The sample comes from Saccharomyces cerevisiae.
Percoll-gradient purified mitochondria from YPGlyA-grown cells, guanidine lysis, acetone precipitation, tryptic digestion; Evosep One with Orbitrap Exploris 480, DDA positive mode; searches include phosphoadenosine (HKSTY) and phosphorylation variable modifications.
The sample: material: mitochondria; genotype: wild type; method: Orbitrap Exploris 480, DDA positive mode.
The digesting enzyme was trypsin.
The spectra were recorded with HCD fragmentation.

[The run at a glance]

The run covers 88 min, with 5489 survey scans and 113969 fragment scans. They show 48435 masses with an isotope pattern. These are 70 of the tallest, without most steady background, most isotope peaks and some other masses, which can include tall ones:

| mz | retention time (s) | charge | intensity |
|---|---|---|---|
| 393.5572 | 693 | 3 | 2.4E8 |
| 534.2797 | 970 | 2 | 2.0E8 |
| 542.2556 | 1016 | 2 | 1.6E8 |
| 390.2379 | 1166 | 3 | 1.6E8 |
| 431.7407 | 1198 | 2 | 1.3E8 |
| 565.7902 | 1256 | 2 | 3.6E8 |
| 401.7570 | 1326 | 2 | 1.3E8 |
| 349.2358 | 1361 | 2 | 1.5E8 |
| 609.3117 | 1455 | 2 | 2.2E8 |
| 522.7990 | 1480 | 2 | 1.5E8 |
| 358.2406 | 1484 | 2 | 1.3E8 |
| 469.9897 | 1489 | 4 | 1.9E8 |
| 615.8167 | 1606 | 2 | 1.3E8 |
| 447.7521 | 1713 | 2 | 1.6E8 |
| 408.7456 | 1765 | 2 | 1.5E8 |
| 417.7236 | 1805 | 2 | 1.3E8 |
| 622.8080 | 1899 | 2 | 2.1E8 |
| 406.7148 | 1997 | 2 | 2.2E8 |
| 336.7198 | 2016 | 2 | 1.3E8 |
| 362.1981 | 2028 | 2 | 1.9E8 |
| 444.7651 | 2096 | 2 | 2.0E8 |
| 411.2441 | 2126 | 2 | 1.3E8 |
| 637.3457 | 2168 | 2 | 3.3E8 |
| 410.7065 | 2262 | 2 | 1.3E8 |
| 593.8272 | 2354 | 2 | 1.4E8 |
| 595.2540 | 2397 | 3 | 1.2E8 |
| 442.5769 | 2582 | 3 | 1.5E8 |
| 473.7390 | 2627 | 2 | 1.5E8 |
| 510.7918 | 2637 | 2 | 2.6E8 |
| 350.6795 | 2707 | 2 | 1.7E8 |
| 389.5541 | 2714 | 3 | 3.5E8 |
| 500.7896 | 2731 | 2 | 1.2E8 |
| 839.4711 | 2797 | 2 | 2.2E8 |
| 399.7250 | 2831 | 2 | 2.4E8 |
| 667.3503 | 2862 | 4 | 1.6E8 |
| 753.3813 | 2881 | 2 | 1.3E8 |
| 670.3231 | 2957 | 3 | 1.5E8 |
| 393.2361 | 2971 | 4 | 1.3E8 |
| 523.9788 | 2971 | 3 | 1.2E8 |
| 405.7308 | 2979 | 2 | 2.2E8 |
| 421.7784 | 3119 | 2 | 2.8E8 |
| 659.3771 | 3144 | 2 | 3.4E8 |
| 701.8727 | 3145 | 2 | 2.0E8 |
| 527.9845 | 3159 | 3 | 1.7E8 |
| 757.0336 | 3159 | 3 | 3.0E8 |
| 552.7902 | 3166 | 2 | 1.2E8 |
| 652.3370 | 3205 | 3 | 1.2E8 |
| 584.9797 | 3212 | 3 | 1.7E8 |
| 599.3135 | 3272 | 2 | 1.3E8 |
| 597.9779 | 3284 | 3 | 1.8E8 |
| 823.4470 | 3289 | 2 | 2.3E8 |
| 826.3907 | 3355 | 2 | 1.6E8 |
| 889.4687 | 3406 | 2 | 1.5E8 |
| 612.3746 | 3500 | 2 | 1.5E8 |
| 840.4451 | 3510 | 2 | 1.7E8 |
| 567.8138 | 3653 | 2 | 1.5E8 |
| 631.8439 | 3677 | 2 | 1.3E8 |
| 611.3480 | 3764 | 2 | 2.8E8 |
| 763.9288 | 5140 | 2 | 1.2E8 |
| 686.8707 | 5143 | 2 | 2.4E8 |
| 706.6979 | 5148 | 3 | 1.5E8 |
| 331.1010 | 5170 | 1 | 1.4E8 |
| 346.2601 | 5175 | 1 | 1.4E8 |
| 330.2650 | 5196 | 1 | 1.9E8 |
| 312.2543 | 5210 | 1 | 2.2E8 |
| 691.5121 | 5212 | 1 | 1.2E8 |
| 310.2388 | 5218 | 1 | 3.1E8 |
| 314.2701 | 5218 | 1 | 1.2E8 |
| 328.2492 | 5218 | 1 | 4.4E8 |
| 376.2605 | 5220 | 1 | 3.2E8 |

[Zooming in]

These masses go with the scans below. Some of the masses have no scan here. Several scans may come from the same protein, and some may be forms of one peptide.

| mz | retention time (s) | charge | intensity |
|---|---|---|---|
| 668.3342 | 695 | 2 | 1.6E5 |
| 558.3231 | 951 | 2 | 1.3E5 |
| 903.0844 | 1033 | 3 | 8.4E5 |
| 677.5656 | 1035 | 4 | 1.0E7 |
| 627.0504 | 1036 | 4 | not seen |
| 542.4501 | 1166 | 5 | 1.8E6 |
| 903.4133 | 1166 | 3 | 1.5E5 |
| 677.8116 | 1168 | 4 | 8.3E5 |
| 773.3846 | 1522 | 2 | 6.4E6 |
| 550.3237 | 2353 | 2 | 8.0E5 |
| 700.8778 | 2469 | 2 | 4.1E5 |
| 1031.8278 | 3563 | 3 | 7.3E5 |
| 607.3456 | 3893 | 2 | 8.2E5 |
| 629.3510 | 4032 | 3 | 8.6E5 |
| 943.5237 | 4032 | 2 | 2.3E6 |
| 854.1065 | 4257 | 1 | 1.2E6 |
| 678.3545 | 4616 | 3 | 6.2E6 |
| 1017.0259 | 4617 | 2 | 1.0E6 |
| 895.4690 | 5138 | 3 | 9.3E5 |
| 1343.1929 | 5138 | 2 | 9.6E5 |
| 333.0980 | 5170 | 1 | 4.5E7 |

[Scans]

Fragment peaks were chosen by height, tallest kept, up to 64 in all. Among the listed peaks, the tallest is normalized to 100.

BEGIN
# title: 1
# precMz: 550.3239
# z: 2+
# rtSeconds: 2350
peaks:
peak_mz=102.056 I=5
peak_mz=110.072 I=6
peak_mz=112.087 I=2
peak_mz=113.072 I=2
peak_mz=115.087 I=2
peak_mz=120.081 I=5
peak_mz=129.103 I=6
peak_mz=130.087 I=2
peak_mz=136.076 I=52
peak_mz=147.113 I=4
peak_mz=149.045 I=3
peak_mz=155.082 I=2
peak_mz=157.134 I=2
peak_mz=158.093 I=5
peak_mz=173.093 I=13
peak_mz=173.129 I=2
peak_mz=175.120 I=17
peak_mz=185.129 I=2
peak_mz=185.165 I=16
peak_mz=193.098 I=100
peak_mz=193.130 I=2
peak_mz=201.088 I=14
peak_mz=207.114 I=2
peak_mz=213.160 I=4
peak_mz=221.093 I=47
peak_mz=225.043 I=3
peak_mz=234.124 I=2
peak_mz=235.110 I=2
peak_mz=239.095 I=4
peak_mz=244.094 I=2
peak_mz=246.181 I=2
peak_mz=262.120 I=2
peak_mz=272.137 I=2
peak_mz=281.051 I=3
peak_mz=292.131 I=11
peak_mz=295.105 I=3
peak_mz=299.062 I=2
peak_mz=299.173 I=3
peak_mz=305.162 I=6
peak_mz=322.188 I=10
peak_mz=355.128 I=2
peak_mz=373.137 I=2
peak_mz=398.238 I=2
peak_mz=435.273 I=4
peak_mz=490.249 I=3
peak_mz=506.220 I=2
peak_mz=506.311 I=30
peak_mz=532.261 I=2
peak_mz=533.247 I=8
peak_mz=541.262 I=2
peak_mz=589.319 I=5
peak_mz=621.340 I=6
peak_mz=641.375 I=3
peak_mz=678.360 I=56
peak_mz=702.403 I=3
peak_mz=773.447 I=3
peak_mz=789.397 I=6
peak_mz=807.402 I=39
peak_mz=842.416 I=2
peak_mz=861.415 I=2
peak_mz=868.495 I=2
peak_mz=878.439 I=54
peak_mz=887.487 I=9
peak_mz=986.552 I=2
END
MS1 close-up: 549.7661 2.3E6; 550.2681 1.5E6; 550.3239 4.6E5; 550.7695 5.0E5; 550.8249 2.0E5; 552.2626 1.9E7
Candidate peptides: {"IVNALVDEVK": "90%"}
Marked peaks: 185.17 a2; 887.49 y8; 129.10 y1-H2O; 102.06 imm E; 589.32 y5; 147.11 y1; 213.16 b2; 490.25 y4; 702.40 y6; 773.45 y7; 986.55 y9; 398.24 b4; 246.18 y2; 130.09 y1-NH3

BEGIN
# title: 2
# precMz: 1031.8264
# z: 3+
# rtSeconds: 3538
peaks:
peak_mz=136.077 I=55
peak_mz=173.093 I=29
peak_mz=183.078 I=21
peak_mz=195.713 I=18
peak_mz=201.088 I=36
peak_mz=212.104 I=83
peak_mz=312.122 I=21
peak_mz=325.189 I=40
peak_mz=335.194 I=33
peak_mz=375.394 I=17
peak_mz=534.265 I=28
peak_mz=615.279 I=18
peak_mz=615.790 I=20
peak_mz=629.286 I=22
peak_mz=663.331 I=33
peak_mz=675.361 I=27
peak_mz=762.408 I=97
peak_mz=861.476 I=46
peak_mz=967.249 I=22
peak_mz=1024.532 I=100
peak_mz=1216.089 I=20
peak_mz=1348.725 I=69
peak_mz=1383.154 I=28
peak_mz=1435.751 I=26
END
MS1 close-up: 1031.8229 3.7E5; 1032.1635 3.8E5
Candidate peptides: not identified

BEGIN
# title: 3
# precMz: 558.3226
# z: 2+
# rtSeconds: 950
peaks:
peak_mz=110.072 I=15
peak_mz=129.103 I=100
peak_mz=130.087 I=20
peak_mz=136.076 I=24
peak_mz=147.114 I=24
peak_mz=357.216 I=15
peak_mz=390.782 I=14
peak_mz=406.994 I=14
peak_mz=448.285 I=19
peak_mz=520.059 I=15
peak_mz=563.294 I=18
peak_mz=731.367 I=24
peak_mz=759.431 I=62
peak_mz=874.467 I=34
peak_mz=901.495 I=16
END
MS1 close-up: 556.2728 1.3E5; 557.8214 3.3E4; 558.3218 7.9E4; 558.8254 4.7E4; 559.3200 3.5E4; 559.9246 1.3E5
Candidate peptides: {"KIDPVN[Deamidated]STLK": "95%"}
Marked peaks: 129.10 y1-H2O; 759.43 y7; 874.47 y8; 147.11 y1; 130.09 y1-NH3; 448.29 y4; 563.29 y5; 357.22 b3

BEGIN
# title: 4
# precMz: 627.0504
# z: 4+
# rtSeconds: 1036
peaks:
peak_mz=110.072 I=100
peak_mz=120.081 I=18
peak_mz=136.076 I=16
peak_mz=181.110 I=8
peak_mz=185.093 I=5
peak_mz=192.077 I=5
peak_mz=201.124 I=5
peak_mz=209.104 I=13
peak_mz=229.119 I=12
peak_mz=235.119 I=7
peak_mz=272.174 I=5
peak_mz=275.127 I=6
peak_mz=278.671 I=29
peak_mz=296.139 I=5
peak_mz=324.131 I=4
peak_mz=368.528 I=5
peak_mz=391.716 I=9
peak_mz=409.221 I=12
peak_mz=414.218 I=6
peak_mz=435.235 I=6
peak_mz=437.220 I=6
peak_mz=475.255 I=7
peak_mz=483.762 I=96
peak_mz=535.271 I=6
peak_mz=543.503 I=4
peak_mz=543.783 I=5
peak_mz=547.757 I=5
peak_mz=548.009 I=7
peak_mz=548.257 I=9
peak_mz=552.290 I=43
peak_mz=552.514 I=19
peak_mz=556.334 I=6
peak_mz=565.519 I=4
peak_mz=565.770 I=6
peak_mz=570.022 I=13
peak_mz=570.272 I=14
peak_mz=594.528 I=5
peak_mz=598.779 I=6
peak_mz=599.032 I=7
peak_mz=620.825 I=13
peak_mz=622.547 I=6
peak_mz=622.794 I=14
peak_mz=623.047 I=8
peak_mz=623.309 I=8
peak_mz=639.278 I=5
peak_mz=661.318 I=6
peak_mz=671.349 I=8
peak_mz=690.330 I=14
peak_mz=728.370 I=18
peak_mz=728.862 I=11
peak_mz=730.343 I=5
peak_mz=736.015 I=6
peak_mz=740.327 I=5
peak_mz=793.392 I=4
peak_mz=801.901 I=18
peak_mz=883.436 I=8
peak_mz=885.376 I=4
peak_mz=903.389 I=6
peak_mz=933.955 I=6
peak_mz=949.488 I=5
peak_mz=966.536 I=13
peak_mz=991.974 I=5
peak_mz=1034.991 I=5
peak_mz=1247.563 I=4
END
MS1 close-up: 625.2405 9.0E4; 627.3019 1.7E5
Candidate peptides: {"LDAHSDTYFNTHHPSPEQRPR": "99%"}
Marked peaks: 110.07 imm H; 483.76 y8 2+; 552.29 y9 2+; 278.67 y4 2+; 728.37 y12 2+; 801.90 y13 2+; 120.08 imm F; 136.08 imm Y; 622.79 precursor-NH3 4+; 690.33 y17 3+; 570.27 y19 4+ 13C; 570.02 y19 4+; 209.10 internal AH; 620.83 y10 2+; 409.22 a4; 229.12 b2; 391.72 y6 2+; 883.44 y14 2+; 623.05 precursor-NH3 4+ 13C; 671.35 y11 2+; 181.11 internal AH-CO; 599.03 y20 4+ 13C; 475.26 y8-NH3 2+; 235.12 internal HP; 622.55 precursor-H2O 4+; 435.24 y7 2+; 275.13 internal HH; 437.22 b4; 414.22 y10 3+; 736.02 y18 3+; 661.32 y16 3+; 556.33 y4; 903.39 b8; 598.78 y20 4+; 933.96 y15 2+; 949.49 y8-NH3; 296.14 internal AHS; 543.78 y9-NH3 2+; 639.28 b6; 1034.99 y17 2+; 272.17 y2; 740.33 b7; 201.12 a2; 368.53 y9 3+; 185.09 internal PS; 324.13 internal DAH; 885.38 b8-H2O; 793.39 y13-NH3 2+

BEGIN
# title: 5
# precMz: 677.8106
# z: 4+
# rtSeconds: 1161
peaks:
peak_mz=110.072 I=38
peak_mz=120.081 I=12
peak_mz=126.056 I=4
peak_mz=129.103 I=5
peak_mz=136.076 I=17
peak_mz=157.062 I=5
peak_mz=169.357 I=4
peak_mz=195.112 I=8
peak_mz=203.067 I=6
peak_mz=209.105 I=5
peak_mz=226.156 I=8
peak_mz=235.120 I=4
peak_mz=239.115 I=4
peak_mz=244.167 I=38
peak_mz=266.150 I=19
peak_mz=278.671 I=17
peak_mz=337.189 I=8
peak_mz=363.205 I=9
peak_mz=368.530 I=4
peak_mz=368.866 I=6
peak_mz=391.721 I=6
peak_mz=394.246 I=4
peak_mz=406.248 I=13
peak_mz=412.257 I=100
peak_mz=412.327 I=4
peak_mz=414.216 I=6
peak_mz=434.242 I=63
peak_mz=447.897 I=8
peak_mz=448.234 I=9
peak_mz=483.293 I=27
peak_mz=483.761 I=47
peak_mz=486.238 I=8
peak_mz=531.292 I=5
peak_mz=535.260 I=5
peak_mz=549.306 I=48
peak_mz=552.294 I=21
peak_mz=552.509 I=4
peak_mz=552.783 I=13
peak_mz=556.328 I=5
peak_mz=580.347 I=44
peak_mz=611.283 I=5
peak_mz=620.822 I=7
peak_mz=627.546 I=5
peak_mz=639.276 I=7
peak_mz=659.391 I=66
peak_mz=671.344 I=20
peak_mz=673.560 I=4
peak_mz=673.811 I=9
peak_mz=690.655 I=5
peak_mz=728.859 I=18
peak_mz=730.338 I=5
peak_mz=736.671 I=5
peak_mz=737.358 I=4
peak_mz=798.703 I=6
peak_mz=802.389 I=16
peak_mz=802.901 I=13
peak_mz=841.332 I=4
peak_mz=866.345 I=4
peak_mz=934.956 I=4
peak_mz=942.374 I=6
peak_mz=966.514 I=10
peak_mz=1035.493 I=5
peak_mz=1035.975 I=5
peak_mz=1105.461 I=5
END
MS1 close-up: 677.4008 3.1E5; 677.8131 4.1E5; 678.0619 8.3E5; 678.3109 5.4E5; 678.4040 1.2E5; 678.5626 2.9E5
Compared with scan 4, the neutral mass is about 203.04 Da heavier. The peaks in common include scan 4's y4 2+, y6 2+, y8 2+, y9 2+, y9 3+, y10 2+, y10 3+ and y11 2+. Moved by the same mass, divided by the ion's charge: that scan's y15 2+ to 1035.49 (y17 2+ here).
Candidate peptides: {"SDLDAHSDTYFN[Deamidated]THHPSPEQRPR": "99%"}
Marked peaks: 483.76 y8 2+; 110.07 imm H; 552.29 y9 2+; 671.34 y11 2+; 728.86 y12 2+; 136.08 imm Y; 278.67 y4 2+; 802.39 y13 2+; 120.08 imm F; 966.51 y8; 673.81 precursor-NH3 4+ 13C; 448.23 y11 3+ 13C; 447.90 y11 3+; 486.24 y12 3+; 639.28 b6; 620.82 y10 2+; 203.07 b2; 414.22 y10 3+; 942.37 b9; 391.72 y6 2+; 690.66 y17 3+; 1035.49 y17 2+; 556.33 y4; 1105.46 b10; 611.28 a6; 535.26 y13 3+; 673.56 precursor-NH3 4+; 368.53 y9 3+; 841.33 b8

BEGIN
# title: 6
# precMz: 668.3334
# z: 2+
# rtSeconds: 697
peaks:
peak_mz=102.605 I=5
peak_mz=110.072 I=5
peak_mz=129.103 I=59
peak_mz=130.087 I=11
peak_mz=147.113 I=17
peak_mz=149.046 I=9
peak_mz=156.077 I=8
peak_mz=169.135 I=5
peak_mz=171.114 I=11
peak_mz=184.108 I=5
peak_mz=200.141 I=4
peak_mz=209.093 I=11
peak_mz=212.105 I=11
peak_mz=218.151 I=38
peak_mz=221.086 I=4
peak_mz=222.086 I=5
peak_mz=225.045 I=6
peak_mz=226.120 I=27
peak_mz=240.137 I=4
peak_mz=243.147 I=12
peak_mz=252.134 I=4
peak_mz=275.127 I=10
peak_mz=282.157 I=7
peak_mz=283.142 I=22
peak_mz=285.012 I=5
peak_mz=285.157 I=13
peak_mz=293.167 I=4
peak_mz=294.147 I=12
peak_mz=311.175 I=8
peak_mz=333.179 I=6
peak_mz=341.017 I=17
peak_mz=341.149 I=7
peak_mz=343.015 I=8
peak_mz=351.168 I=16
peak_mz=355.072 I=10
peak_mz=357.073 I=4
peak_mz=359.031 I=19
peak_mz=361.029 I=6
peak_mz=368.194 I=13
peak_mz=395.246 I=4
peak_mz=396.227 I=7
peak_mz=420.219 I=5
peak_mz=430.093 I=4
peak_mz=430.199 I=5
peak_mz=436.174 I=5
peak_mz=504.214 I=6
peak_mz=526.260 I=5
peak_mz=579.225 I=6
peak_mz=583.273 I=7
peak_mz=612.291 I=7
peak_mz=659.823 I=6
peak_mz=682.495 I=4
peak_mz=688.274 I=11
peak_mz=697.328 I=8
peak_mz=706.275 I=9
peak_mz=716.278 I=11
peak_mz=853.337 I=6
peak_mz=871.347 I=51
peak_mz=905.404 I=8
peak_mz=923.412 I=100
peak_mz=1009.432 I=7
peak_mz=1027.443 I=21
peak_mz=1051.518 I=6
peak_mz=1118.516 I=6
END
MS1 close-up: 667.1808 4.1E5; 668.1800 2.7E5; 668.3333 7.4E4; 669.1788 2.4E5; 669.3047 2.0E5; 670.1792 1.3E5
Candidate peptides: {"LGNKPENYSDAK": "99%"}
Marked peaks: 923.41 y8; 129.10 y1-H2O; 218.15 y2; 147.11 y1; 285.16 b3; 368.19 b7-H2O 2+; 130.09 y1-NH3; 171.11 b2; 706.28 internal PENYSD; 905.40 y8-H2O; 311.18 b6-H2O 2+; 583.27 y5; 341.15 internal PEN; 396.23 b4-NH3; 504.21 internal PENY; 659.82 precursor-NH3 2+; 1051.52 y9; 333.18 y3; 1118.52 b10; 526.26 y9 2+; 200.14 y2-H2O; 395.25 b4-H2O

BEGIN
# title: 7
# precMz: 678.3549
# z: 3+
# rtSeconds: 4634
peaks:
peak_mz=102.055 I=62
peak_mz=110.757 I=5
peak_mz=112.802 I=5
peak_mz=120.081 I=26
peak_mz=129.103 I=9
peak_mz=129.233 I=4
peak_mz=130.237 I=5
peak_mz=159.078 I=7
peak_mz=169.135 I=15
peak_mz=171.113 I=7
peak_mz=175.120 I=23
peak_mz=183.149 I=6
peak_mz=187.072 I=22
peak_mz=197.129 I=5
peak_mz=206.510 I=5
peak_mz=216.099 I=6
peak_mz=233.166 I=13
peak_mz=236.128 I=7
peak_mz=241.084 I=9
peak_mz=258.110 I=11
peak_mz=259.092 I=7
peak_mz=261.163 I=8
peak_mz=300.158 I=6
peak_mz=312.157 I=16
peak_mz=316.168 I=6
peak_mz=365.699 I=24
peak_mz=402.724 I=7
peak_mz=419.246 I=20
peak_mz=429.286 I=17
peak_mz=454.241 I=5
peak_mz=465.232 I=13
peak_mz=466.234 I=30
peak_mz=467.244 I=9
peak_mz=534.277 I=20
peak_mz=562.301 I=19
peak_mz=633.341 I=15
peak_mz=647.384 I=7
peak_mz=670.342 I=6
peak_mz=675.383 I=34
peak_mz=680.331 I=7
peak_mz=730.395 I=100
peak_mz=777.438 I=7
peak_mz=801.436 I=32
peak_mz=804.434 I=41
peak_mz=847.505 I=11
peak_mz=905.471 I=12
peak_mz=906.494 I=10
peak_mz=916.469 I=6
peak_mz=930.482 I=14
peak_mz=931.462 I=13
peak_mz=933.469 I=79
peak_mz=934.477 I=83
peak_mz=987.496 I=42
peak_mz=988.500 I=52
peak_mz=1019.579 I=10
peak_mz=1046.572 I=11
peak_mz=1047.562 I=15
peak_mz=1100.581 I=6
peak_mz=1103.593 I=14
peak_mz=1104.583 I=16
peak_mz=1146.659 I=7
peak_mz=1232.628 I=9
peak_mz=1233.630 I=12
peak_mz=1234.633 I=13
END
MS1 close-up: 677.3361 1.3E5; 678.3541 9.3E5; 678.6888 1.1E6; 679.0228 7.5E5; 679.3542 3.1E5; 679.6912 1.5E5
Candidate peptides: {"REYLLEELGEAPVDLMR": "99%"}
Marked peaks: 730.40 y6; 934.48 b7 13C; 933.47 b7; 102.06 imm E; 988.50 y9 13C; 987.50 y9; 804.43 b6; 675.38 b5; 801.44 y7; 365.70 y6 2+; 175.12 y1; 187.07 internal GE; 534.28 y4; 419.25 y3; 562.30 b4; 312.16 internal PVD; 633.34 y5; 169.14 internal PV-CO; 930.48 y8; 1103.59 b9; 1234.63 b10 13C2; 1233.63 b10 13C; 1046.57 b8; 258.11 internal GEA; 1232.63 b10; 241.08 internal EE-H2O; 467.24 b7 2+; 259.09 internal EE; 171.11 internal LG; 159.08 internal GE-CO; 402.72 b6 2+; 1100.58 y10; 300.16 internal ELG; 197.13 internal PV

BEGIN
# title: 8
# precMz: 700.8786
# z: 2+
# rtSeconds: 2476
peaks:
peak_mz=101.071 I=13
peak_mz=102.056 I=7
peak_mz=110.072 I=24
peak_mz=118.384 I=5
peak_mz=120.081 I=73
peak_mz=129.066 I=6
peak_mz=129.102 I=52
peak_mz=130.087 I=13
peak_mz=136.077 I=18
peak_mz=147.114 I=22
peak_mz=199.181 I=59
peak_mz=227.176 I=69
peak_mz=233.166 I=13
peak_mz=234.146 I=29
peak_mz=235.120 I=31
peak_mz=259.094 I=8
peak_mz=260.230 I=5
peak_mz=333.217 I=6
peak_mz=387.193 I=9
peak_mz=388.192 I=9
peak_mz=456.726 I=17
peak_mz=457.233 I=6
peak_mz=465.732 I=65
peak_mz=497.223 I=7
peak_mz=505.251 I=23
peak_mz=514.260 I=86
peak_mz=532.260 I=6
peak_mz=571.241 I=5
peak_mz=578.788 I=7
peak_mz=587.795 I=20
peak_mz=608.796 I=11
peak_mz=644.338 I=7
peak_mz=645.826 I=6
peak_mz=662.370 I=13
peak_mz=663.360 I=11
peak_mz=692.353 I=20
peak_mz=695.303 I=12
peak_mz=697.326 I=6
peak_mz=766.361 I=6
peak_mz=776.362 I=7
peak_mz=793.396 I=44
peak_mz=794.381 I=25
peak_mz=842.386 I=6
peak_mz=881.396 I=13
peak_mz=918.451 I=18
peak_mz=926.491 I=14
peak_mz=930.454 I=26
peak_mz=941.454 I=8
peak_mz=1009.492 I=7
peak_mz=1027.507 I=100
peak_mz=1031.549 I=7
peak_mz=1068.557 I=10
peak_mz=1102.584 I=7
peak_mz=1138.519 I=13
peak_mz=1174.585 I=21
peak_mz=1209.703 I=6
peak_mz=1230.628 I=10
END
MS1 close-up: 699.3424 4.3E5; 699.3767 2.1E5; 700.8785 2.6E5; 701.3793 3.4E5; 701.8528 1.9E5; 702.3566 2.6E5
Candidate peptides: {"ILFPHTTEEVSK": "99%"}
Marked peaks: 1027.51 y9; 514.26 y9 2+; 120.08 imm F; 227.18 b2; 465.73 y8 2+; 199.18 a2; 129.10 y1-H2O; 793.40 y7; 235.12 internal PH; 234.15 y2; 930.45 y8; 110.07 imm H; 505.25 y9-H2O 2+; 147.11 y1; 1174.59 y10; 587.80 y10 2+; 692.35 y6; 456.73 y8-H2O 2+; 130.09 y1-NH3; 695.30 internal PHTTEE; 1068.56 b9; 388.19 y7-H2O 2+; 259.09 internal EE; 578.79 y10-H2O 2+; 644.34 y11 2+; 102.06 imm E; 1009.49 y9-H2O; 776.36 y7-NH3; 333.22 y3

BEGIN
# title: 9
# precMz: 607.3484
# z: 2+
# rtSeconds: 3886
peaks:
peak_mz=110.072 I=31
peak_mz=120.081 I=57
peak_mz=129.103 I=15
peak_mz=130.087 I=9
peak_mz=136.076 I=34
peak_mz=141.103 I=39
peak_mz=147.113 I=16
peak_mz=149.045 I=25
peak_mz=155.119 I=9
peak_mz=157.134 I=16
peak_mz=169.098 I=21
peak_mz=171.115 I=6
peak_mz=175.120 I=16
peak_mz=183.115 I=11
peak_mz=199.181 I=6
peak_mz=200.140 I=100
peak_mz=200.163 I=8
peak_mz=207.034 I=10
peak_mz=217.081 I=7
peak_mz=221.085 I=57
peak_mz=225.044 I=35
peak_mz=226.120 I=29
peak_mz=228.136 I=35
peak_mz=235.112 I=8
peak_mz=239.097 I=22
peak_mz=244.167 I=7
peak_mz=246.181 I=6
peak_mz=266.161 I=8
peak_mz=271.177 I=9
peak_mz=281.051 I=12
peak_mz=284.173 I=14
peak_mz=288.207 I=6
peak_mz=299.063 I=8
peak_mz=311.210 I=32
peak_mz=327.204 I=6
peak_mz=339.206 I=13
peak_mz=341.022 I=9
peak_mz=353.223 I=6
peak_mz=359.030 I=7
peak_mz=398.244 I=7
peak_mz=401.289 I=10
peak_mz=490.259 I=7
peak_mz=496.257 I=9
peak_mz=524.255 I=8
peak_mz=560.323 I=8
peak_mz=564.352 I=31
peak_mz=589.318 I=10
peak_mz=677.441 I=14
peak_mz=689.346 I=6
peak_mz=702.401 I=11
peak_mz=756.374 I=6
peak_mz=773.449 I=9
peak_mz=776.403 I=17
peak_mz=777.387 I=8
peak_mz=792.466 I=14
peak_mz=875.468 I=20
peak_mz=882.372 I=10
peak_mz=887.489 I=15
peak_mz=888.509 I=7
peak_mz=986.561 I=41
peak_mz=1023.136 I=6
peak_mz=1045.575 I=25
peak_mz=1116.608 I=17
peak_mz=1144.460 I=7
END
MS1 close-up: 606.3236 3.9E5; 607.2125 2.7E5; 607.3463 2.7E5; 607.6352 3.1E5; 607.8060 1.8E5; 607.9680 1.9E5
Against scan 1, this peptide measures about 114.05 Da heavier. Recurring here: that scan's y1, y2, y4, y5, y6, y7, y8 and y9. Shifted by that mass: that scan's b2 to 327.20 (b3 here).
Candidate peptides: {"NIVNALVDEVK": "99%"}
Marked peaks: 200.14 a2; 986.56 y9; 228.14 b2; 147.11 y1; 887.49 y8; 129.10 y1-H2O; 702.40 y6; 589.32 y5; 773.45 y7; 130.09 y1-NH3; 490.26 y4; 398.24 internal IVNA; 246.18 y2; 327.20 b3

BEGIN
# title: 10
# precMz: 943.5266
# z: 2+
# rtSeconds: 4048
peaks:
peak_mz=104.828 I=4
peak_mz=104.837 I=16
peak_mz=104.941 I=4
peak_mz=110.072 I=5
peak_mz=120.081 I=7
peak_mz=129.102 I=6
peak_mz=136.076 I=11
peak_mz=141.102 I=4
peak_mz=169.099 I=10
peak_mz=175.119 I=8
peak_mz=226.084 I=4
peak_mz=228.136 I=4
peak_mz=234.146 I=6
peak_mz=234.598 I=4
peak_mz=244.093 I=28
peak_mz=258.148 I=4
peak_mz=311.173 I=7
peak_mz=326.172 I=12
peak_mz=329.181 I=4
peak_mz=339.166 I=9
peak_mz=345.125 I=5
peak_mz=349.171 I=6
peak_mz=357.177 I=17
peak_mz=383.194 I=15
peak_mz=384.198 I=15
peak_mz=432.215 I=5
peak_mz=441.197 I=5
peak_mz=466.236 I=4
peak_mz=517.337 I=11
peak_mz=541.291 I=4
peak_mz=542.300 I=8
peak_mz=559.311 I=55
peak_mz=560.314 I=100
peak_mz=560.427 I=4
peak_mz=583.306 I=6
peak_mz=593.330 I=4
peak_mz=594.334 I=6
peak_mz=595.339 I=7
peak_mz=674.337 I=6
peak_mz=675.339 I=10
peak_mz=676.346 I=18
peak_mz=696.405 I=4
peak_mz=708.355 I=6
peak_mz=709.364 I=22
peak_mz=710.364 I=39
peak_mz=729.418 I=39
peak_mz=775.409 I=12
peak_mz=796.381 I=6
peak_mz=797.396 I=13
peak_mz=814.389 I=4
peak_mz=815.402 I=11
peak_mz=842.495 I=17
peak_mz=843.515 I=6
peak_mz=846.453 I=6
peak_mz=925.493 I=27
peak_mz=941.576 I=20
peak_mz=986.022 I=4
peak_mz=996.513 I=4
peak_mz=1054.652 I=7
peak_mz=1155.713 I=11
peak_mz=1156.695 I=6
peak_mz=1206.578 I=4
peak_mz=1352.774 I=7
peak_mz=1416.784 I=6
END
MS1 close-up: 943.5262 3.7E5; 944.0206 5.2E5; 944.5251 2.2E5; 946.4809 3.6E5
Candidate peptides: {"ENIINM[Oxidation]TIVLPDGTIVK": "99%"}
Marked peaks: 729.42 y7; 244.09 b2; 941.58 y9; 842.50 y8; 357.18 b3; 383.19 internal LPDG; 326.17 internal LPD; 1155.71 y11; 517.34 y5; 339.17 b3-H2O; 1054.65 y10; 1416.78 y13; 129.10 y1-H2O; 226.08 b2-H2O; 814.39 b7-H2O; 329.18 a3

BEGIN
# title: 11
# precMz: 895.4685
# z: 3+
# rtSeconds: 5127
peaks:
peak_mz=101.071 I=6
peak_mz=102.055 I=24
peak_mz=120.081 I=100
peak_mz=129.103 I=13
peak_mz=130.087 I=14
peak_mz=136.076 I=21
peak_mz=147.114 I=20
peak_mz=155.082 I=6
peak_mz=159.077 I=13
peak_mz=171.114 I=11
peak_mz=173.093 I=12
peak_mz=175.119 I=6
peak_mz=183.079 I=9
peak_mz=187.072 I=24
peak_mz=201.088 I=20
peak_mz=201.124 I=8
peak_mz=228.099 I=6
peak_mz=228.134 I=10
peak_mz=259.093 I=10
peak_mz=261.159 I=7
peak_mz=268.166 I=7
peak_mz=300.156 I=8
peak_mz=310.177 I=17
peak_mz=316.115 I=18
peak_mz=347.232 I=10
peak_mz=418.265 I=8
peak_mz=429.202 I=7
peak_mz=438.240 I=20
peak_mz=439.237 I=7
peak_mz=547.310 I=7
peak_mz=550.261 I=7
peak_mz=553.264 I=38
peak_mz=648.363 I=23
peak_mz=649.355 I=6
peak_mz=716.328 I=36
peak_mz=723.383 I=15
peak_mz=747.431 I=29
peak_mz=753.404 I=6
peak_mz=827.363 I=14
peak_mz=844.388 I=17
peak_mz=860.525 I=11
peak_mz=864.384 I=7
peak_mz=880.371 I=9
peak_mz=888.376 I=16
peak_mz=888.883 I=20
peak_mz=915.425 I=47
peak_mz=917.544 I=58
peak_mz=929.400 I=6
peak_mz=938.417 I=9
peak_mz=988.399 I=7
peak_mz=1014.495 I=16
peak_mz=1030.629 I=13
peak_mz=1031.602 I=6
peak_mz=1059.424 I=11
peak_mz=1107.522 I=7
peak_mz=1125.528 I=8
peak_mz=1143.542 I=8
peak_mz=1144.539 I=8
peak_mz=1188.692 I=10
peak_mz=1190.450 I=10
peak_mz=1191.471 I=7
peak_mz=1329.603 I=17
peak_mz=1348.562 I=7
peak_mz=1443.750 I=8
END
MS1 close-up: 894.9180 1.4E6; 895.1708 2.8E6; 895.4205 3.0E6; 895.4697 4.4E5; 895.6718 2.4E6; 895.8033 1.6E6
Candidate peptides: {"SSAGYNLNGLFVGSEGTLGIVTEATVK": "90%"}
Marked peaks: 120.08 imm F; 917.54 y9; 747.43 y7; 102.06 imm E; 648.36 y6; 136.08 imm Y; 147.11 y1; 130.09 y1-NH3; 129.10 y1-H2O; 1030.63 y10; 860.53 y8; 347.23 y3; 1188.69 y12; 418.27 y4; 1443.75 y15-H2O; 201.12 y4-NH3 2+; 547.31 y5; 1107.52 b11-NH3; 864.38 b9; 228.10 b3-H2O

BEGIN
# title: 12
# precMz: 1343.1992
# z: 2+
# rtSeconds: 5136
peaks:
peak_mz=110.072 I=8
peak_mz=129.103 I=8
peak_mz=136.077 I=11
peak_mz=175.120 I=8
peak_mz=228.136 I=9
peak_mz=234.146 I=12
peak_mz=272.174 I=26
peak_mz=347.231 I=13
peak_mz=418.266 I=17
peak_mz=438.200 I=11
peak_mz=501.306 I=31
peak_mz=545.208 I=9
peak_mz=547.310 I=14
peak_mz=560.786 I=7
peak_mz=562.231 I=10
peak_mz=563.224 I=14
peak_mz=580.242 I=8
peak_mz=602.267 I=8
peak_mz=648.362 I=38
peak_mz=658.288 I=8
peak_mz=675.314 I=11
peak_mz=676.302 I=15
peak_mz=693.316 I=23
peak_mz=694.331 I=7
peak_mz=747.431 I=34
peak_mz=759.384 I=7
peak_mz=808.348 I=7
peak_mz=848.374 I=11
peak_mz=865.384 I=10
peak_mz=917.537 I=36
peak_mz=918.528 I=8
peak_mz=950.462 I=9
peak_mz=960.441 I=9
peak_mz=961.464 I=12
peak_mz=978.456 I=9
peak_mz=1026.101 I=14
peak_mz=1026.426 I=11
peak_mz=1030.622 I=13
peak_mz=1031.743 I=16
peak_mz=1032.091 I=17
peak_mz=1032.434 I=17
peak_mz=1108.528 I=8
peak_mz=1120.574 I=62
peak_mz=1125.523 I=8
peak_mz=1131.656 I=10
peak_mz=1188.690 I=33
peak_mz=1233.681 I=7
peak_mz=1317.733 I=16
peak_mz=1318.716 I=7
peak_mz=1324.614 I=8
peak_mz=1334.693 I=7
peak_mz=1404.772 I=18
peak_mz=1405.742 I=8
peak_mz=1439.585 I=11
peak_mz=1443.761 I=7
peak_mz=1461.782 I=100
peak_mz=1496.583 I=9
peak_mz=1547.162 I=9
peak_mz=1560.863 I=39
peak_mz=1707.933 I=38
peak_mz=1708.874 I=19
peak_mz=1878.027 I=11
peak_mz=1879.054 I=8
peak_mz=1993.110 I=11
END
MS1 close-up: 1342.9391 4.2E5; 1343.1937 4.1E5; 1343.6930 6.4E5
Relative to scan 11, this peptide measures about 1.00 Da heavier. Recurring here: that scan's y3, y4, y5, y6, y7, y9, y10 and y12. Moved by the same mass: that scan's b9 to 865.38.
Candidate peptides: {"SSAGYNLN[Deamidated]GLFVGSEGTLGIVTEATVK": "90%"}
Marked peaks: 1461.78 y15; 1560.86 y16; 648.36 y6; 1707.93 y17; 917.54 y9; 747.43 y7; 1188.69 y12; 693.32 b7; 1404.77 y14; 418.27 y4; 1317.73 y13; 676.30 b7-NH3; 547.31 y5; 563.22 b6-NH3; 1030.62 y10; 347.23 y3; 1878.03 y19; 136.08 imm Y; 675.31 b7-H2O; 562.23 b6-H2O; 865.38 b9; 1131.66 y11; 228.14 internal NL; 960.44 b10-H2O; 950.46 a10; 978.46 b10; 129.10 y1-H2O; 1125.52 b11; 580.24 b6; 1443.76 y15-H2O; 1334.69 precursor-NH3 2+; 808.35 b8

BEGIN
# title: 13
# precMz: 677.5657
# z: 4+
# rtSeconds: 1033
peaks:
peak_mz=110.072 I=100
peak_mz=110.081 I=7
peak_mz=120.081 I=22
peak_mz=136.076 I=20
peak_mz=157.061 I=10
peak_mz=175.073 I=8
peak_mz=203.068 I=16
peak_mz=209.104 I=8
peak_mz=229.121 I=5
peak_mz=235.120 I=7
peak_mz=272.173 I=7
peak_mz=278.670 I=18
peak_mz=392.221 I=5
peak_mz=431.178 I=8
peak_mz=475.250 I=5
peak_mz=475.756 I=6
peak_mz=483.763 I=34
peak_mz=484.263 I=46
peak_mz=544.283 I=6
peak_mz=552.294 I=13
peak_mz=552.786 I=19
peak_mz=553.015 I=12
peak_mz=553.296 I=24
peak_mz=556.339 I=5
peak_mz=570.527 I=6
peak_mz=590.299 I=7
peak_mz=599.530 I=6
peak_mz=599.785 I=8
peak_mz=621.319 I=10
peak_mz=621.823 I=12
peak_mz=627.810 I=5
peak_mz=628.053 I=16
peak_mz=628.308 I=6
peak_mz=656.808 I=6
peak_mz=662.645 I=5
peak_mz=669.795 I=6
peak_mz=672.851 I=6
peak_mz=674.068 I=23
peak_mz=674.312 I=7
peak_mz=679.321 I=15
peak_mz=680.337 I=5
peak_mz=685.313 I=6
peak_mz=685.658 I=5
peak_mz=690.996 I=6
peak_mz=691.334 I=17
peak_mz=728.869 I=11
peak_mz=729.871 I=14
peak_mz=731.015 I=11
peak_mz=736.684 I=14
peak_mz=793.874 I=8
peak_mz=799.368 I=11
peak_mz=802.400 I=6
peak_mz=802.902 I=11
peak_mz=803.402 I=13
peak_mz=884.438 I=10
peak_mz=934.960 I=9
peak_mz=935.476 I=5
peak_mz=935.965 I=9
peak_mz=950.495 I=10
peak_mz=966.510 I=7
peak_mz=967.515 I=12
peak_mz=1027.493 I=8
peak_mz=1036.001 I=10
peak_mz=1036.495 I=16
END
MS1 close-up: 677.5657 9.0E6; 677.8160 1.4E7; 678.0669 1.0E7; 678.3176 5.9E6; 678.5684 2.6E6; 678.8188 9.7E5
Compared with scan 5, this peptide measures about 0.98 Da lighter. Shared peaks include scan 5's b2, y4, y4 2+, y8, y8 2+ and y9 2+.
Candidate peptides: {"SDLDAHSDTYFNTHHPSPEQRPR": "90%"}
Marked peaks: 110.07 imm H; 483.76 y8 2+; 120.08 imm F; 136.08 imm Y; 278.67 y4 2+; 203.07 b2; 552.29 y9 2+; 431.18 b4; 175.07 a2; 966.51 y8; 272.17 y2; 556.34 y4; 475.25 y8-NH3 2+

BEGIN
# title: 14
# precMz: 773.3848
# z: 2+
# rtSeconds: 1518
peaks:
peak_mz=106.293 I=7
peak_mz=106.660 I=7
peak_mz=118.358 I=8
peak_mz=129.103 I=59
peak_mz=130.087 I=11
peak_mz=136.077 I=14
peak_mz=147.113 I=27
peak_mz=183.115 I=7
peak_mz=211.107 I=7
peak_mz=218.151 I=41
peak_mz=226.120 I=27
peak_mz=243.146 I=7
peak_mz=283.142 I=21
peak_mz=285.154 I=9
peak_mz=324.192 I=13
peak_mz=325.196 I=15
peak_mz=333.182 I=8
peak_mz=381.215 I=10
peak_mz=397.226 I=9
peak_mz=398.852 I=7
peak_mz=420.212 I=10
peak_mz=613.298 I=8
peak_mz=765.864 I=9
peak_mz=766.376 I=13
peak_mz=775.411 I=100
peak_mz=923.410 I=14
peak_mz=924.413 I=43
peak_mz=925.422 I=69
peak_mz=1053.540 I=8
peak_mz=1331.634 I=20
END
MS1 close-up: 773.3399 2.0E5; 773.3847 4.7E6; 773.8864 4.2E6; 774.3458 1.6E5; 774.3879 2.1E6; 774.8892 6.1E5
Against scan 6, the neutral mass is about 210.10 Da heavier. Recurring here: scan 6's y1, y2, y3 and y8. Shifted by that mass: scan 6's b2 to 381.22 (b4 here).
Candidate peptides: {"[Gln->pyro-Glu]-QVLGNKPENYSDAK": "99%"}
Marked peaks: 129.10 y1-H2O; 218.15 y2; 147.11 y1; 136.08 imm Y; 923.41 y8; 324.19 b3; 130.09 y1-NH3; 420.21 y4; 381.22 b4; 333.18 y3; 211.11 b2; 183.12 a2

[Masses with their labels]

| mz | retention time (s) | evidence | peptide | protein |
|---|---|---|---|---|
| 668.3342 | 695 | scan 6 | LGNKPENYSDAK | DLD1 |
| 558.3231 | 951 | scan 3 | KIDPVN[Deamidated]STLK | DLD1 |
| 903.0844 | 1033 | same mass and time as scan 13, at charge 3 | SDLDAHSDTYFNTHHPSPEQRPR | DLD1 |
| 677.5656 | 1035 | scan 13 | SDLDAHSDTYFNTHHPSPEQRPR | DLD1 |
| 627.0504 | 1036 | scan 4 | LDAHSDTYFNTHHPSPEQRPR | DLD1 |
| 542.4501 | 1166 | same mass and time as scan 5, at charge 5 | SDLDAHSDTYFN[Deamidated]THHPSPEQRPR | DLD1 |
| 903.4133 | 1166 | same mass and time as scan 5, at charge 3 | SDLDAHSDTYFN[Deamidated]THHPSPEQRPR | DLD1 |
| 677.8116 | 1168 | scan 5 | SDLDAHSDTYFN[Deamidated]THHPSPEQRPR | DLD1 |
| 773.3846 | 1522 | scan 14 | [Gln->pyro-Glu]-QVLGNKPENYSDAK | DLD1 |
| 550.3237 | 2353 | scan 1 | IVNALVDEVK | DLD1 |
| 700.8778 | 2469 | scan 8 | ILFPHTTEEVSK | DLD1 |
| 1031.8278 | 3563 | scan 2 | unknown | - |
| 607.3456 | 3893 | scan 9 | NIVNALVDEVK | DLD1 |
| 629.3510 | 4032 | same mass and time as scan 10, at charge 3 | ENIINM[Oxidation]TIVLPDGTIVK | DLD1 |
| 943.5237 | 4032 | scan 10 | ENIINM[Oxidation]TIVLPDGTIVK | DLD1 |
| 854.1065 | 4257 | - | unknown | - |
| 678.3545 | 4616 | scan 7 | REYLLEELGEAPVDLMR | DLD1 |
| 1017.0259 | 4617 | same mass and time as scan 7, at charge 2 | REYLLEELGEAPVDLMR | DLD1 |
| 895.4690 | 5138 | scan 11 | SSAGYNLNGLFVGSEGTLGIVTEATVK | DLD1 |
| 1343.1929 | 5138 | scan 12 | SSAGYNLN[Deamidated]GLFVGSEGTLGIVTEATVK | DLD1 |
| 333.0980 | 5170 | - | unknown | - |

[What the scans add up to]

- Scans 1, 3, 4, 5, 6, 7, 8, 9, 10, 11, 12, 13 and 14: 11 peptides of D-lactate dehydrogenase [cytochrome] 1, mitochondrial (DLD1, P32891). These scans cover residues 82-91, 116-152, 154-165, 273-289, 297-323, 399-409 and 541-557 of its 587 residues.